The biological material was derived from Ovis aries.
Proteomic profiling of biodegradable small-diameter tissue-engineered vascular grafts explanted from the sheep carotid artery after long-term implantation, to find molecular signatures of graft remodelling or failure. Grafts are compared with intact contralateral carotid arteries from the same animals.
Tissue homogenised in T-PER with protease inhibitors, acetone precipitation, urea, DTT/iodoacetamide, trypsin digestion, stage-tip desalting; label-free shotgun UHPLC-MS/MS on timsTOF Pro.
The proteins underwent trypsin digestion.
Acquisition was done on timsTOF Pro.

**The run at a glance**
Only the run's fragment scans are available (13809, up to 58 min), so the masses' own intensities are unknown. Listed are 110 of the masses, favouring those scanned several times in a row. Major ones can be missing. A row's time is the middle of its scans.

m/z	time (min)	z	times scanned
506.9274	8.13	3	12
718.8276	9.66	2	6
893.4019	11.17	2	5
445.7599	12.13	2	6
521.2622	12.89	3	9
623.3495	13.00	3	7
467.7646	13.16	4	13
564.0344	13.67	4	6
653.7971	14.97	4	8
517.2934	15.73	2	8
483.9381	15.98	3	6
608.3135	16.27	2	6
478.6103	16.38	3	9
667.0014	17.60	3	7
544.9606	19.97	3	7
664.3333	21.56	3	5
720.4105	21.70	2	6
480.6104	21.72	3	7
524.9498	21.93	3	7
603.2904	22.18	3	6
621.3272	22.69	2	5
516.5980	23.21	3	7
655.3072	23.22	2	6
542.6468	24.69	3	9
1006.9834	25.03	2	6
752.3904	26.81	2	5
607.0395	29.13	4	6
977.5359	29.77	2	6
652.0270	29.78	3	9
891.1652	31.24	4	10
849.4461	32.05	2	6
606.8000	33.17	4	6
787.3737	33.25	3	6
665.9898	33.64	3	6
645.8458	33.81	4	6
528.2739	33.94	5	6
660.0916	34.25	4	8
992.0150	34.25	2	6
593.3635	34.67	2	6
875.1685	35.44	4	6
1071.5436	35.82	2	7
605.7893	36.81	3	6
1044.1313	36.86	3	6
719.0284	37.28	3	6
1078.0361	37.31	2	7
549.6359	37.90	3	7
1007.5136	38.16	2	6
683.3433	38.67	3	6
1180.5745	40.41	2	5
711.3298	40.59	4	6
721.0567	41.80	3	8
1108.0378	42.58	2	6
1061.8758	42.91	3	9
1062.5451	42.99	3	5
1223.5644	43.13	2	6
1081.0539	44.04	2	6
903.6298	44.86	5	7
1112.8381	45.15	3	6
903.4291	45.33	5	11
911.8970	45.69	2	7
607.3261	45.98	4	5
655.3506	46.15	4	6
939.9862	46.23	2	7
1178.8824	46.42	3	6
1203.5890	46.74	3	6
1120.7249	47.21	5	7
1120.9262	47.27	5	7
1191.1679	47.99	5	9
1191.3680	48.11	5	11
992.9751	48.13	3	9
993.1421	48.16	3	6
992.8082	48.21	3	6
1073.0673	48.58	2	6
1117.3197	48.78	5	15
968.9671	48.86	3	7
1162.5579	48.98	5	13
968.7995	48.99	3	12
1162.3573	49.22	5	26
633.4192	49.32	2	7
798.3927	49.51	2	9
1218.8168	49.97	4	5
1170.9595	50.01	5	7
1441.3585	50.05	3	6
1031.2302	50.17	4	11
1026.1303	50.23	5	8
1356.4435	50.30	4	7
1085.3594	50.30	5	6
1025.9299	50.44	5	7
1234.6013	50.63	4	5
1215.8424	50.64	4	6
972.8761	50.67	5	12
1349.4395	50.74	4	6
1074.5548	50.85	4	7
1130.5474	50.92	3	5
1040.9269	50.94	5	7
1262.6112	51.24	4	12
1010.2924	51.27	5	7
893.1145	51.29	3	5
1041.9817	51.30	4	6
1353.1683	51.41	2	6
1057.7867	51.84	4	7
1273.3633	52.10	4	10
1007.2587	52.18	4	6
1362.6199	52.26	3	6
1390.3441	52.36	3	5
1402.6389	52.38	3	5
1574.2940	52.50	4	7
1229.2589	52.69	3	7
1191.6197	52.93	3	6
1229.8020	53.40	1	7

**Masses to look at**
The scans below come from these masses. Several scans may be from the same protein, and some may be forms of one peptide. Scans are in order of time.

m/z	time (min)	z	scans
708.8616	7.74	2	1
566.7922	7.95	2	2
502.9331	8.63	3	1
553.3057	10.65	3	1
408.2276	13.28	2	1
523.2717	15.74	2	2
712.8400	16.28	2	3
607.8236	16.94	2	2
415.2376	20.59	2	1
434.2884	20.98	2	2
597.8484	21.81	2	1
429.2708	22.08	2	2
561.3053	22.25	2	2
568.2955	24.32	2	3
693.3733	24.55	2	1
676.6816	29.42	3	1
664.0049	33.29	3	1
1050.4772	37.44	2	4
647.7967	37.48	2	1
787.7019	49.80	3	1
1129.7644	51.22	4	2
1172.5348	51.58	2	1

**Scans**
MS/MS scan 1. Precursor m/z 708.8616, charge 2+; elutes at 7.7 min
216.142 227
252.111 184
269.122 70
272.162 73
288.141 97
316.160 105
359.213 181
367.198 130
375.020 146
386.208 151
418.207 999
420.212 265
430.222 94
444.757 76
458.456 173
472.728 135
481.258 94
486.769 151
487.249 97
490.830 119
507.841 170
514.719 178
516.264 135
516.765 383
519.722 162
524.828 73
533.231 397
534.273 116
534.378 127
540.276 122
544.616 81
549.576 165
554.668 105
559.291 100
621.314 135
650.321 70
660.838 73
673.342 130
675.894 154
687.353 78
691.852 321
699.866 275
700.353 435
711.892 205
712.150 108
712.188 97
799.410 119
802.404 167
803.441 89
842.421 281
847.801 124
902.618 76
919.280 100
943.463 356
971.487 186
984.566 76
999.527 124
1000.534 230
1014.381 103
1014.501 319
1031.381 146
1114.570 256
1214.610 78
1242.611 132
Top hit: ASQVATGIRDNER
Estimated confidence: 0.99
Matched peaks: 269.122 b3-H2O+, 272.162 int(VAT), 386.208 b4+, 418.207 y3+, 430.222 y7++, 516.264 y9++, 533.231 y4+, 540.276 b6-H2O+, 621.314 y11-NH3++, 673.342 y12++, 699.866 parent-H2O++, 700.353 parent-NH3++, 802.404 y6+, 842.421 y7-NH3+, 943.463 y8-NH3+, 999.527 b10+, 1014.501 y9-NH3+, 1214.610 a12+, 1242.611 b12+

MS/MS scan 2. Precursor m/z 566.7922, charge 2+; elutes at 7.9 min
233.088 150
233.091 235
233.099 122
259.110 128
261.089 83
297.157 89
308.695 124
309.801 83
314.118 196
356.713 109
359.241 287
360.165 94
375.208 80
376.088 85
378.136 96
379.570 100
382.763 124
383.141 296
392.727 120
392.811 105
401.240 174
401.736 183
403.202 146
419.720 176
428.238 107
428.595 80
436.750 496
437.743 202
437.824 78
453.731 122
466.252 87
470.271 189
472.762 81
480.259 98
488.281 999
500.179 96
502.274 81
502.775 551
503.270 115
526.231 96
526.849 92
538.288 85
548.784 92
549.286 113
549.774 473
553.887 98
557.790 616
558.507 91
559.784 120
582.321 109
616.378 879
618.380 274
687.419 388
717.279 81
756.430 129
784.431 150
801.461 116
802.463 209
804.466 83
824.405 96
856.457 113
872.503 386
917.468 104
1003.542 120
Top hit: EMANAKEIAR
Estimated confidence: 0.99
Matched peaks: 233.099 a2+, 261.089 b2+, 308.695 y5++, 314.118 b3-H2O+, 359.241 y3+, 401.240 y7++, 428.238 y8-NH3++, 436.750 y8++, 470.271 y4-H2O+, 488.281 y4+, 500.179 b5-NH3+, 502.274 y9++, 557.790 parent-H2O++, 616.378 y5+, 687.419 y6+, 784.431 y7-NH3+, 801.461 y7+, 872.503 y8+, 1003.542 y9+

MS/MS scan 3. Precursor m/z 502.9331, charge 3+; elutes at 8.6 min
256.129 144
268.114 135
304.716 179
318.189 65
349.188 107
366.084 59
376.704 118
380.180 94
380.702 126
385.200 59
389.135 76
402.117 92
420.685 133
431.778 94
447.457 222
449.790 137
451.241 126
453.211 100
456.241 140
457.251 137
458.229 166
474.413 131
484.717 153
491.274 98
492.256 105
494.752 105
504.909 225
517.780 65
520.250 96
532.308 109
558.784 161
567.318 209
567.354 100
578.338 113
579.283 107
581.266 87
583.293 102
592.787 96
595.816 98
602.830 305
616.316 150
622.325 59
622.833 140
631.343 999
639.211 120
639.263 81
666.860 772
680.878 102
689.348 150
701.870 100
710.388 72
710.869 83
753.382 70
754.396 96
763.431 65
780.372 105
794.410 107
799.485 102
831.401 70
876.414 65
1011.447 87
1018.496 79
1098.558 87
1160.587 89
Top hit: SSAGAVRDAGGAFGKR
Estimated confidence: 0.99
Matched peaks: 318.189 y6++, 517.780 y10++, 567.318 y11++, 578.338 y5+, 602.830 y12++, 622.325 y13-H2O++, 622.833 y13-NH3++, 631.343 y13++, 666.860 y14++, 701.870 y15-NH3++, 710.388 y15++, 763.431 y8+

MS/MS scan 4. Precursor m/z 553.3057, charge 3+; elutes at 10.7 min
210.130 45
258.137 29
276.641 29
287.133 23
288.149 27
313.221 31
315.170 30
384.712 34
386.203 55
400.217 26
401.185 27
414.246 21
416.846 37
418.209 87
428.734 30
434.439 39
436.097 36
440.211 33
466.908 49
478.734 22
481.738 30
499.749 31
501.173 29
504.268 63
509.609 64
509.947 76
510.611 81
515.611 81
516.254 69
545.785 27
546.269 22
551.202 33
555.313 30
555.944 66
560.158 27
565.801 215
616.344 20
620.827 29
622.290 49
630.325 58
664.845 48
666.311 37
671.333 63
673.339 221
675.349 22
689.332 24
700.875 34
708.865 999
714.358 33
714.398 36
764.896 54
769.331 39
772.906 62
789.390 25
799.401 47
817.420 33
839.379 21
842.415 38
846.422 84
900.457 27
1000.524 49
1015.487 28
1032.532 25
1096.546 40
Top hit: LKASQVATGIRDNER
Estimated confidence: 0.90
Matched peaks: 287.133 y2-NH3+, 313.221 b3+, 386.203 int(ASQV), 400.217 int(QVAT), 401.185 y3-NH3+, 418.209 y3+, 515.611 y14+++, 565.801 y10++, 620.827 y11-H2O++, 671.333 y5-H2O+, 673.339 y12++, 689.332 y5+, 708.865 y13++, 772.906 y14++, 842.415 y7-NH3+

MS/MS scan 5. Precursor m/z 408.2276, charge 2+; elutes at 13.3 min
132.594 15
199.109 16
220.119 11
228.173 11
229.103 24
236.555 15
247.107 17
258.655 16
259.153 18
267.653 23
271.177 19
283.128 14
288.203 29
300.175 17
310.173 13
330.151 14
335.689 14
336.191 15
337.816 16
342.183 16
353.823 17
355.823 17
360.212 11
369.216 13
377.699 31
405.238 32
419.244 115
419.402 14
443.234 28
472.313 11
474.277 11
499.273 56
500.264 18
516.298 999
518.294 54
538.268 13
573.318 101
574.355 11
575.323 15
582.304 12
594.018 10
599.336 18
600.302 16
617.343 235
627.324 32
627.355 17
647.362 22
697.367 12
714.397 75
Top hit: TPTPMLR
Estimated confidence: 0.99
Matched peaks: 199.109 b2+, 229.103 int(PM), 258.655 y4++, 271.177 y2-NH3+, 288.203 y2+, 300.175 y5-H2O++, 330.151 int(TPM), 342.183 int(PML), 419.244 y3+, 443.234 int(TPML), 499.273 y4-NH3+, 516.298 y4+, 599.336 y5-H2O+, 617.343 y5+, 697.367 y6-NH3+, 714.397 y6+

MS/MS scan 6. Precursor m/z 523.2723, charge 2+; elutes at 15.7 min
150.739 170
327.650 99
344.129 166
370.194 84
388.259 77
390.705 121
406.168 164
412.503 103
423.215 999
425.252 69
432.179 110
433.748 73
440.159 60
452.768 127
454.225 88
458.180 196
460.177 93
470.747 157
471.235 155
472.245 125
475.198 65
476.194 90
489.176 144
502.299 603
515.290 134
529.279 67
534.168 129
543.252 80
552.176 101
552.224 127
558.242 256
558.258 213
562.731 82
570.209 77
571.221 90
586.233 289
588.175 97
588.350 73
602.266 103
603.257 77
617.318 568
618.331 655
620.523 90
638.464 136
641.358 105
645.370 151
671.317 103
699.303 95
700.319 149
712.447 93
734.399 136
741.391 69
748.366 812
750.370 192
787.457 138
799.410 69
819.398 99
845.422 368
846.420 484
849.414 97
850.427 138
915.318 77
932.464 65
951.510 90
Top hit: SIPMDNQIK
Estimated confidence: 0.99
Matched peaks: 344.129 int(PMD), 388.259 y3+, 423.215 y7++, 470.747 y8-H2O++, 471.235 y8-NH3++, 489.176 int(MDNQ), 502.299 y4+, 586.233 int(PMDNQ), 617.318 y5+, 748.366 y6+, 845.422 y7+

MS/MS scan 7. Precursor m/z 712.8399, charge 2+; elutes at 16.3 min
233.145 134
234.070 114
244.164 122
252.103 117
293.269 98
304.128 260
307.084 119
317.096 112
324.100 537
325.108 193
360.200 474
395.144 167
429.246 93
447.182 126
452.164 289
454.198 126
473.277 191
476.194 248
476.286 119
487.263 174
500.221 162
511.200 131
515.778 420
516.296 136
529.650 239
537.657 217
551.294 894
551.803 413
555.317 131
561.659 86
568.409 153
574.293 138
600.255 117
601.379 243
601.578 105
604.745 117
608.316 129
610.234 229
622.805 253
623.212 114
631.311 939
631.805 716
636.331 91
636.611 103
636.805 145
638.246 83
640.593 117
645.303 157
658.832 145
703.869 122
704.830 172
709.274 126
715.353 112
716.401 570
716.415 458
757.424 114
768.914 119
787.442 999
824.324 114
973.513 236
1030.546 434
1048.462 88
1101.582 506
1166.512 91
Top hit: YC[Carbamidomethyl]AGWADKIQGR
Estimated confidence: 0.99
Matched peaks: 324.100 b2+, 360.200 y3+, 395.144 b3+, 452.164 b4+, 473.277 y4+, 487.263 y8++, 515.778 y9++, 551.294 y10++, 601.379 y5+, 622.805 y11-NH3++, 631.311 y11++, 638.246 b5+, 709.274 b6+, 716.401 y6+, 787.442 y7+, 973.513 y8+, 1030.546 y9+, 1048.462 b9-NH3+, 1101.582 y10+

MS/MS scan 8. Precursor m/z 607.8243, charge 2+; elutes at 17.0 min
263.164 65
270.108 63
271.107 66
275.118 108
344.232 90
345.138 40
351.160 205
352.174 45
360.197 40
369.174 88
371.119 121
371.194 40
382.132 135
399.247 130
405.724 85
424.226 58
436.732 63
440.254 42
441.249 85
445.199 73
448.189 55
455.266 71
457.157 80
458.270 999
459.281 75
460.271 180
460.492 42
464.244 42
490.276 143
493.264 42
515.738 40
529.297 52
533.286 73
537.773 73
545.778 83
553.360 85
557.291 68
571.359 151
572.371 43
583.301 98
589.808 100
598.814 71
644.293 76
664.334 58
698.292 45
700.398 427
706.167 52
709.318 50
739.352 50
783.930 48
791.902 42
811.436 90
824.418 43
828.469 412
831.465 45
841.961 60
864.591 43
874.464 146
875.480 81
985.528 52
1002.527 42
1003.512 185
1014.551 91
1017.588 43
Top hit: EASVQEIPVSR
Estimated confidence: 0.99
Matched peaks: 270.108 b3-H2O+, 369.174 b4-H2O+, 371.194 int(QEI), 405.724 y7-H2O++, 440.254 y4-H2O+, 441.249 y4-NH3+, 455.266 y8-H2O++, 458.270 y4+, 571.359 y5+, 598.814 parent-H2O++, 644.293 b6+, 700.398 y6+, 739.352 b7-H2O+, 811.436 y7-NH3+, 828.469 y7+, 1014.551 y9+

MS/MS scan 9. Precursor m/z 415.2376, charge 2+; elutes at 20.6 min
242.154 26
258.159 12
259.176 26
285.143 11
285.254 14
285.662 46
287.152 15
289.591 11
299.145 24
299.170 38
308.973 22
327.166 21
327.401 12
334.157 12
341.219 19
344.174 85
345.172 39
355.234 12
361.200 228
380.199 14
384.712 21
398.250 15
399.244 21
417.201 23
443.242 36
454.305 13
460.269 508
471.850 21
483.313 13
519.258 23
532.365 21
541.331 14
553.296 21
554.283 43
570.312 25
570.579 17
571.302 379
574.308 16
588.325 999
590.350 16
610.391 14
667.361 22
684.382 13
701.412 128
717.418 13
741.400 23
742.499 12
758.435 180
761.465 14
Top hit: AGLQVWR
Estimated confidence: 0.99
Matched peaks: 242.154 b3+, 341.219 int(LQV), 344.174 y2-NH3+, 361.200 y2+, 443.242 y3-NH3+, 460.269 y3+, 571.302 y4-NH3+, 588.325 y4+, 684.382 y5-NH3+, 701.412 y5+, 758.435 y6+

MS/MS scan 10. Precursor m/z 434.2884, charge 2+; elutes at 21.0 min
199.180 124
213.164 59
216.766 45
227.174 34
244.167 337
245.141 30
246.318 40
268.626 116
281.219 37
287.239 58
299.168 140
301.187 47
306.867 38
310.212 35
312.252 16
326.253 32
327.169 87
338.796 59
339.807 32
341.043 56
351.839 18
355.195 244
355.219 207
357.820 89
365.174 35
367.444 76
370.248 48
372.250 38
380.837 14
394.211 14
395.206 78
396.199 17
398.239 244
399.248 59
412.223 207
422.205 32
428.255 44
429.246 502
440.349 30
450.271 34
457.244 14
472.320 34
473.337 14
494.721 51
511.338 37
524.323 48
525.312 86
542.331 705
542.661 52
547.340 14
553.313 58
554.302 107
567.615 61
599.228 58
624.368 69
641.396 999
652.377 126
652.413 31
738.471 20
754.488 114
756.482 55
Top hit: unidentified

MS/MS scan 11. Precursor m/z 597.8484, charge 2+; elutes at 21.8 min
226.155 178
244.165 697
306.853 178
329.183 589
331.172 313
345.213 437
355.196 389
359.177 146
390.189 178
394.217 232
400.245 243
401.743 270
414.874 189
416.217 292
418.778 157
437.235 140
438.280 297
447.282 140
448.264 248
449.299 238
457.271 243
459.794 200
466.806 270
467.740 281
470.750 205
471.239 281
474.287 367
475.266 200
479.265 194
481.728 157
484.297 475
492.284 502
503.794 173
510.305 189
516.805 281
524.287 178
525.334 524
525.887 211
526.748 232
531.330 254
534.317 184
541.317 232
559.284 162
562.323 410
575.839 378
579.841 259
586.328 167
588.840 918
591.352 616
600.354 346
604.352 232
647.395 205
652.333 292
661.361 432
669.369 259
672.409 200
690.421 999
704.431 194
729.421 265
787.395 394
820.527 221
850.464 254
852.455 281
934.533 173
Top hit: AGTFKVVFTPK
Estimated confidence: 0.99
Matched peaks: 226.155 y2-H2O+, 244.165 y2+, 345.213 y3+, 359.177 b4-H2O+, 474.287 y8-H2O++, 492.284 y4+, 562.323 y10++, 586.328 b6-H2O+, 588.840 parent-H2O++, 591.352 y5+, 604.352 b6+, 672.409 y6-H2O+, 690.421 y6+

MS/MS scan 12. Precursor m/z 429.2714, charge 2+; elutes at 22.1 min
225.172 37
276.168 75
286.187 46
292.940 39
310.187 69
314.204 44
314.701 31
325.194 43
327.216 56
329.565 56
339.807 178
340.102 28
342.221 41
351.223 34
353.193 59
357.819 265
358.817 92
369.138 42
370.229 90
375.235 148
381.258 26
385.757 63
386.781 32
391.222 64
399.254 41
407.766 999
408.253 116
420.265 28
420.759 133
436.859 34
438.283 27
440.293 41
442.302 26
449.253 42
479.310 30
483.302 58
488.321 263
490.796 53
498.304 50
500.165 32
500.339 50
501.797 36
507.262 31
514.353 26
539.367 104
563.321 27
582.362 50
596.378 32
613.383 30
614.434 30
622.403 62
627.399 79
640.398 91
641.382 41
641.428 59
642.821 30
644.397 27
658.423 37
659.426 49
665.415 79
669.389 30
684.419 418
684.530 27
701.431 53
Top hit: not identified

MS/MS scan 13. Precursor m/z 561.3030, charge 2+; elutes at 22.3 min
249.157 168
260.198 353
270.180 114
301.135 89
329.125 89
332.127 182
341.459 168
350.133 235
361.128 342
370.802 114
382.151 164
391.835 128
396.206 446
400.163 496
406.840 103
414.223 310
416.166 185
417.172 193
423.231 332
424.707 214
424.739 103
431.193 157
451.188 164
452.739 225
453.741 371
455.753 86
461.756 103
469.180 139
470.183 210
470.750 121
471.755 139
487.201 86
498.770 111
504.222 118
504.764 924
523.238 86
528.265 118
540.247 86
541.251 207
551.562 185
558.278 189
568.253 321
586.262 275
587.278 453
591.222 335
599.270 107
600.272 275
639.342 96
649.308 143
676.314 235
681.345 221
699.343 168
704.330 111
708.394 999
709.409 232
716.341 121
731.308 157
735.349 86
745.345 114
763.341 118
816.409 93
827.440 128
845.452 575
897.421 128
Top hit: LYHDFSVLK
Estimated confidence: 0.99
Matched peaks: 260.198 y2+, 396.206 b3-H2O+, 400.163 int(HDF), 414.223 y7-H2O++, 423.231 y7++, 504.764 y8++, 676.314 b5+, 708.394 y6+, 735.349 a6+, 763.341 b6+, 827.440 y7-H2O+, 845.452 y7+

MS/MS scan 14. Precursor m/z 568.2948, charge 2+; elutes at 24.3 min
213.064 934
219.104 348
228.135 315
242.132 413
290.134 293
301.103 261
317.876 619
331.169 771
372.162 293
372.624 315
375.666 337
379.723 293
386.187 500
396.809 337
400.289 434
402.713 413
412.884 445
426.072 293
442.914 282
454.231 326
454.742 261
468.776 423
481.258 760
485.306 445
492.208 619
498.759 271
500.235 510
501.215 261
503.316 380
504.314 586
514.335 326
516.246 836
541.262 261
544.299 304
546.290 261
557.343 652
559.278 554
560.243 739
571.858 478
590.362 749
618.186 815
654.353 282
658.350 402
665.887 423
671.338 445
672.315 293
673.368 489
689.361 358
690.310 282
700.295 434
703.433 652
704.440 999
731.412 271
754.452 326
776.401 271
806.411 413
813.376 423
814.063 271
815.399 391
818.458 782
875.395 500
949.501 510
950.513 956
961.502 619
Top hit: WMDISDKLK
Estimated confidence: 0.90
Matched peaks: 290.134 a2+, 485.306 y4-H2O+, 503.316 y4+, 703.433 y6+, 818.458 y7+, 949.501 y8+

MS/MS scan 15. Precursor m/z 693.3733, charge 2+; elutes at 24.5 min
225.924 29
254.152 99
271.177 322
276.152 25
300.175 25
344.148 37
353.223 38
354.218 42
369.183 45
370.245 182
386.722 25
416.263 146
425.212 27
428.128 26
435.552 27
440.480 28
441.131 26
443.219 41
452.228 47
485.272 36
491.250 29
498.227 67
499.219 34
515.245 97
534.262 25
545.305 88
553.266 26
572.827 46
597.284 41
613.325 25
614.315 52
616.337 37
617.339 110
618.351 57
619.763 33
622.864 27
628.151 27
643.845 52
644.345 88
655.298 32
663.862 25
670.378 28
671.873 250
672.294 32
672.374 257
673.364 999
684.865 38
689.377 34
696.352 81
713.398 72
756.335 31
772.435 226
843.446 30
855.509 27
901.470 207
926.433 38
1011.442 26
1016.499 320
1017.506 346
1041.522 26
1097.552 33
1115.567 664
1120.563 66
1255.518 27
Top hit: VK[Carbamyl]VDEVGAEALGR
Estimated confidence: 0.75
Alternatives: [Carbamyl]-VKVDEVGAEALGR 0.10
Matched peaks, assuming the first: 254.152 b2-NH3+, 271.177 b2+, 344.148 int(VDE), 353.223 b3-NH3+, 370.245 b3+, 386.722 y8++, 416.263 y4+, 485.272 b4+, 515.245 int(K[Carbamyl]VDE), 545.305 y5+, 597.284 b5-NH3+, 614.315 b5+, 616.337 y6+, 643.845 y12++, 673.364 y7+, 684.865 parent-NH3++, 696.352 b6-NH3+, 772.435 y8+, 901.470 y9+, 1016.499 y10+, 1017.506 y10+ M+1, 1041.522 b10+, 1097.552 y11-H2O+, 1115.567 y11+

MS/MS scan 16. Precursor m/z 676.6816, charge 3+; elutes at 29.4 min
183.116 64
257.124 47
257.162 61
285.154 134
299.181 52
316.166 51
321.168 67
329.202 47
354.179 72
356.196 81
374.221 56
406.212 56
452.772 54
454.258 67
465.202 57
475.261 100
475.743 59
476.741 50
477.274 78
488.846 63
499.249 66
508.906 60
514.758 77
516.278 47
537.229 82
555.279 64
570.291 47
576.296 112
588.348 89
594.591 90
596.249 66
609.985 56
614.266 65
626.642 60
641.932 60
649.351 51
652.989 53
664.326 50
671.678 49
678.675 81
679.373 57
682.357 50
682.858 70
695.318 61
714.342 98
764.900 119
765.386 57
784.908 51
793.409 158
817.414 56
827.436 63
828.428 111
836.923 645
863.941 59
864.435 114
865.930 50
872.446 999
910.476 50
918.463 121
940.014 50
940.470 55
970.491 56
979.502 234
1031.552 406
Top hit: AGGVASGFNHVLTNDLTAQR
Estimated confidence: 0.99
Matched peaks: 257.162 a4+, 285.154 b4+, 356.196 b5+, 374.221 y3+, 475.261 y4+, 499.249 b11++, 516.278 y9++, 588.348 y5+, 682.357 y12-H2O++, 682.858 y12-NH3++, 764.900 y13++, 784.908 y14-NH3++, 793.409 y14++, 817.414 y7+, 836.923 y15++, 863.941 y16-NH3++, 864.435 y16-NH3++ M+1, 872.446 y16++, 918.463 y8+, 970.491 y19-NH3++, 1031.552 y9+

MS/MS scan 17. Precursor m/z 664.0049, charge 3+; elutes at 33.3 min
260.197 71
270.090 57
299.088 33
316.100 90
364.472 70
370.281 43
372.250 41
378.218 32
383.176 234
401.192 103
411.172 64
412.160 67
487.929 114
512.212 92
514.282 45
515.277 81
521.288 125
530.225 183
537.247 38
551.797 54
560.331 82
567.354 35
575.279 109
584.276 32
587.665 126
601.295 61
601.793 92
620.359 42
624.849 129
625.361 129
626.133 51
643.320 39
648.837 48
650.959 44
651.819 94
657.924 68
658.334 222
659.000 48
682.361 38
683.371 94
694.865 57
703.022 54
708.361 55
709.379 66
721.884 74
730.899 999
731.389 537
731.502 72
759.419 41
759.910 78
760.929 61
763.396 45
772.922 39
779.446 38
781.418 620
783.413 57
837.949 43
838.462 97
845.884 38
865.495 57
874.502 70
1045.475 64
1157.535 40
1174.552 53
Top hit: C[Pyro-carbamidomethyl]ATITPDEARVEEFKLK
Estimated confidence: 0.40
Alternatives: another sequence or form 0.60
Matched peaks: 260.197 y2+, 316.100 b3+, 370.281 y3-H2O+, 411.172 b4-H2O+, 512.212 b5-H2O+, 530.225 b5+, 560.331 y9++, 624.849 y10++, 658.334 parent-NH3+++, 682.361 y11++, 721.884 y12-H2O++, 730.899 y12++, 781.418 y13++, 837.949 y14++, 874.502 y7-H2O+

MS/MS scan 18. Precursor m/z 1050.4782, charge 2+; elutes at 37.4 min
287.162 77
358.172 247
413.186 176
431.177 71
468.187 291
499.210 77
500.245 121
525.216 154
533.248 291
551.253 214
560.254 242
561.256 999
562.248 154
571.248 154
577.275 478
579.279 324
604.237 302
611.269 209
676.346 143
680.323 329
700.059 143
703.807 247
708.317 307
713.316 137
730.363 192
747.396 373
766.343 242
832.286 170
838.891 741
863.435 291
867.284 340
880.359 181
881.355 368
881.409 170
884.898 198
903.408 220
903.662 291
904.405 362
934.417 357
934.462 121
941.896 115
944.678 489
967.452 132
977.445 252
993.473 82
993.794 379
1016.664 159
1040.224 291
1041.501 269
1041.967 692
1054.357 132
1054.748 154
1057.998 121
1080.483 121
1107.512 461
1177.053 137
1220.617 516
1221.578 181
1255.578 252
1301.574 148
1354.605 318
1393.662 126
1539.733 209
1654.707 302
Top hit: FFEHFGDLSSADAVMNNAK
Estimated confidence: 0.99
Matched peaks: 533.248 a4+, 560.254 y5-NH3+, 561.256 b4+, 577.275 y5+, 676.346 y6+, 680.323 a5+, 703.807 b13-H2O++, 708.317 b5+, 730.363 y7-NH3+, 747.396 y7+, 838.891 y16++, 880.359 b7+, 884.898 b16++, 903.408 y17++, 941.896 b17++, 1041.967 parent-NH3++, 1080.483 b9+, 1107.512 y11+, 1220.617 y12+, 1539.733 y15+, 1654.707 b15+

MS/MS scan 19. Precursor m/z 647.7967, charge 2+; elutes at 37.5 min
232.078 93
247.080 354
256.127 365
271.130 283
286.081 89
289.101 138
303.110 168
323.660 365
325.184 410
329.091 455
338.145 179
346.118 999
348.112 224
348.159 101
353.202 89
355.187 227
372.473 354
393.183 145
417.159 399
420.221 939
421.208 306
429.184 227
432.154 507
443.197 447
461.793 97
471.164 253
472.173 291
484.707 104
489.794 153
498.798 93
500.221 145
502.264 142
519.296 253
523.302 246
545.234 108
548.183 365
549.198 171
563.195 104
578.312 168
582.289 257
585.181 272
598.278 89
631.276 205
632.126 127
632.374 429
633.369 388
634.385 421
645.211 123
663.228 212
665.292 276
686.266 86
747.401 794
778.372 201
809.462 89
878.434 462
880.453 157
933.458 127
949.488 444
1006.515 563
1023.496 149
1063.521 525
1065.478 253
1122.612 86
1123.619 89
Top hit: [Carbamyl]-GMGGAMDLVSSAR
Estimated confidence: 0.90
Matched peaks: 232.078 b2+, 289.101 b3+, 346.118 b4+, 417.159 b5+, 420.221 y4+, 502.264 y5-NH3+, 519.296 y5+, 632.374 y6+, 645.211 b7-H2O+, 663.228 b7+, 747.401 y7+, 878.434 y8+, 949.488 y9+, 1006.515 y10+, 1063.521 y11+

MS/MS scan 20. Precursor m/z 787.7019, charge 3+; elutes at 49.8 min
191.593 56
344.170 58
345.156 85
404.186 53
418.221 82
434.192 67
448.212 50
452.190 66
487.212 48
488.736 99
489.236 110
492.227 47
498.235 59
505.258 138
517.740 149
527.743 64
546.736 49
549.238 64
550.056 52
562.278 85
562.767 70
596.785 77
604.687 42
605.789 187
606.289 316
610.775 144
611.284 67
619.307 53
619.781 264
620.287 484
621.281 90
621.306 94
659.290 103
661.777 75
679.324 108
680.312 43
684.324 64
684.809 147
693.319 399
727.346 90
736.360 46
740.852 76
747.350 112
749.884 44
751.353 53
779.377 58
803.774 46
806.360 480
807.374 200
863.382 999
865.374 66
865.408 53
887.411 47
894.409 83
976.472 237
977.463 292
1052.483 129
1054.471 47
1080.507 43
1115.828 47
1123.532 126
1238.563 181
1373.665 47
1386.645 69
Top hit: QGHEPPTFTGWFLGWDSGRW
Estimated confidence: 0.99
Matched peaks: 344.170 y2-NH3+, 345.156 int(TGW), 418.221 y3+, 452.190 b4+, 488.736 y8++, 489.236 b9-H2O++, 492.227 int(FTGW), 498.235 b9++, 505.258 y4+, 517.740 b10-H2O++, 549.238 b5+, 562.278 y9++, 610.775 b11-H2O++, 619.781 b11++, 620.287 y5+, 684.324 b12-H2O++, 684.809 b12-NH3++, 693.319 b12++, 740.852 b13-H2O++, 747.350 b7+, 806.360 y6+, 863.382 y7+, 894.409 b8+, 976.472 y8+, 977.463 b9-H2O+, 1052.483 b10+, 1123.532 y9+, 1238.563 b11+

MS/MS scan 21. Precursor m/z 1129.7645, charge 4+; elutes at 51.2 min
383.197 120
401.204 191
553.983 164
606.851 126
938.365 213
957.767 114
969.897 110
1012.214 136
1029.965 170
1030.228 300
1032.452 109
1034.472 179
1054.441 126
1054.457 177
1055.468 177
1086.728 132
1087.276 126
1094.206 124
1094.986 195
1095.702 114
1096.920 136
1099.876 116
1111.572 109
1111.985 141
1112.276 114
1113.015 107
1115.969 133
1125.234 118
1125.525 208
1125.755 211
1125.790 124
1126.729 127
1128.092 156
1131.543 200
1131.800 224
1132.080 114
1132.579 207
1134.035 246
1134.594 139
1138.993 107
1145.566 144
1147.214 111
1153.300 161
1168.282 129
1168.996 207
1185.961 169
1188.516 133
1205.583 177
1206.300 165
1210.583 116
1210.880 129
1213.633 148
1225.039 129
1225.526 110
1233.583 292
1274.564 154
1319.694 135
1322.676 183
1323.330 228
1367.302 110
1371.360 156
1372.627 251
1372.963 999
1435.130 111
Top hit: ATEVPLSWDSFNKGDC[Carbamidomethyl]FIIDLGAEIYQWC[Carbamidomethyl]GSSC[Carbamidomethyl]NKYER
Estimated confidence: 0.60
Alternatives: another sequence or form 0.40
Matched peaks: 383.197 b4-H2O+, 401.204 b4+, 1034.472 b18++, 1054.457 y17++, 1125.525 parent-NH3++++, 1205.583 a11+, 1225.039 y20++, 1233.583 b11+, 1372.627 y34+++, 1372.963 y34+++ M+1, 1435.130 y23++

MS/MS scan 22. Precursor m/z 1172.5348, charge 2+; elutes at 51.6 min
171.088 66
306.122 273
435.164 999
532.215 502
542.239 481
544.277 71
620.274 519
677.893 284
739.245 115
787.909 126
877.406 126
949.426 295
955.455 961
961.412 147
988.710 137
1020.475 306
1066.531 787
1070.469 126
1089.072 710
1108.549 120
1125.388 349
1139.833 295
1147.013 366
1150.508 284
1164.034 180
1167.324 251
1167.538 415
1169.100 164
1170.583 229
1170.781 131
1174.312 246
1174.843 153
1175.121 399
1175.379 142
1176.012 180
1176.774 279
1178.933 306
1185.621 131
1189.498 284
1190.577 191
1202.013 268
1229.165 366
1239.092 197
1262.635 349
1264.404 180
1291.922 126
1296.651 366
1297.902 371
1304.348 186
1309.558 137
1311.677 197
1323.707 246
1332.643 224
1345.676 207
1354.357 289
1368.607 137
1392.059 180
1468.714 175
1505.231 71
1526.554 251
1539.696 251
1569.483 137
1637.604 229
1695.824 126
Relative to scan 20, the neutral mass is about 17.03 Da lighter. Shared peaks include scan 20's y5+. Shifted by that mass: scan 20's b4+ to 435.164, b5+ to 532.215.
Top hit: [Gln->pyro-Glu]-QGHEPPTFTGWFLGWDSGRW
Estimated confidence: 0.90
Matched peaks: 306.122 b3+, 435.164 b4+, 532.215 b5+, 544.277 int(PPTFT), 620.274 y5+, 955.455 y16++, 961.412 b9-NH3+, 1070.469 b19++, 1164.034 parent-NH3++, 1368.607 b12+

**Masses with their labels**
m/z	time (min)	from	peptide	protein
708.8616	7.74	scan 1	ASQVATGIRDNER	SCIN
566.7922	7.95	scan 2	EMANAKEIAR	Tartrate-resistant acid phosphatase type 5 (A0A836D2W3)
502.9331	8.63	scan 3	SSAGAVRDAGGAFGKR	ATP5IF1
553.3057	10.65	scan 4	LKASQVATGIRDNER	SCIN
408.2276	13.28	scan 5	TPTPMLR	Tartrate-resistant acid phosphatase type 5 (A0A836D2W3)
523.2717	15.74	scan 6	SIPMDNQIK	NQO1
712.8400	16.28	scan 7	YC[Carbamidomethyl]AGWADKIQGR	ALDH1A1
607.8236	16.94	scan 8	EASVQEIPVSR	Plasminogen (A0A836D3E0)
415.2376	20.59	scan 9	AGLQVWR	SCIN
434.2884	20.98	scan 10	unassigned	-
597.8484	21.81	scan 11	AGTFKVVFTPK	Isocitrate dehydrogenase [NADP] (A0A6P3EP92)
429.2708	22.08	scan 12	unassigned	-
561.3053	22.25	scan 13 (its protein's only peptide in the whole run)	LYHDFSVLK	SERPING1 (rests on one peptide)
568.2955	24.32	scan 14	WMDISDKLK	NUDT9
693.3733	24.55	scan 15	VK[Carbamyl]VDEVGAEALGR (site uncertain)	HBB (or a close relative)
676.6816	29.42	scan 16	AGGVASGFNHVLTNDLTAQR	SCIN
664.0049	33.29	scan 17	C[Pyro-carbamidomethyl]ATITPDEARVEEFKLK (only a guess)	Isocitrate dehydrogenase [NADP] (A0A6P3EP92), if the peptide is right
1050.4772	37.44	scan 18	FFEHFGDLSSADAVMNNAK	a variant or close relative of HBB
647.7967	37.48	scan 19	[Carbamyl]-GMGGAMDLVSSAR	OXCT1
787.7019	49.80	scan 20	QGHEPPTFTGWFLGWDSGRW	SCIN
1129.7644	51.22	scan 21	ATEVPLSWDSFNKGDC[Carbamidomethyl]FIIDLGAEIYQWC[Carbamidomethyl]GSSC[Carbamidomethyl]NKYER (uncertain)	SCIN, if the peptide is right
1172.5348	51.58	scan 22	[Gln->pyro-Glu]-QGHEPPTFTGWFLGWDSGRW	SCIN

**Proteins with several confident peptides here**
- Scans 1, 4, 9, 16, 20 and 22: 5 peptides of Scinderin (SCIN, A0AC11AS03). These scans cover residues 17-23, 119-138, 188-202 and 696-715 of its 715 residues. Scan 21 may belong here too.
- Scans 2 and 5: 2 peptides of Tartrate-resistant acid phosphatase type 5 (JEQ12_016358, A0A836D2W3). These scans cover residues 27-33 and 53-62 of its 460 residues.
- Scans 15 and 18: 2 peptides of Hemoglobin subunit beta (HBB, P02075) or of its close relatives.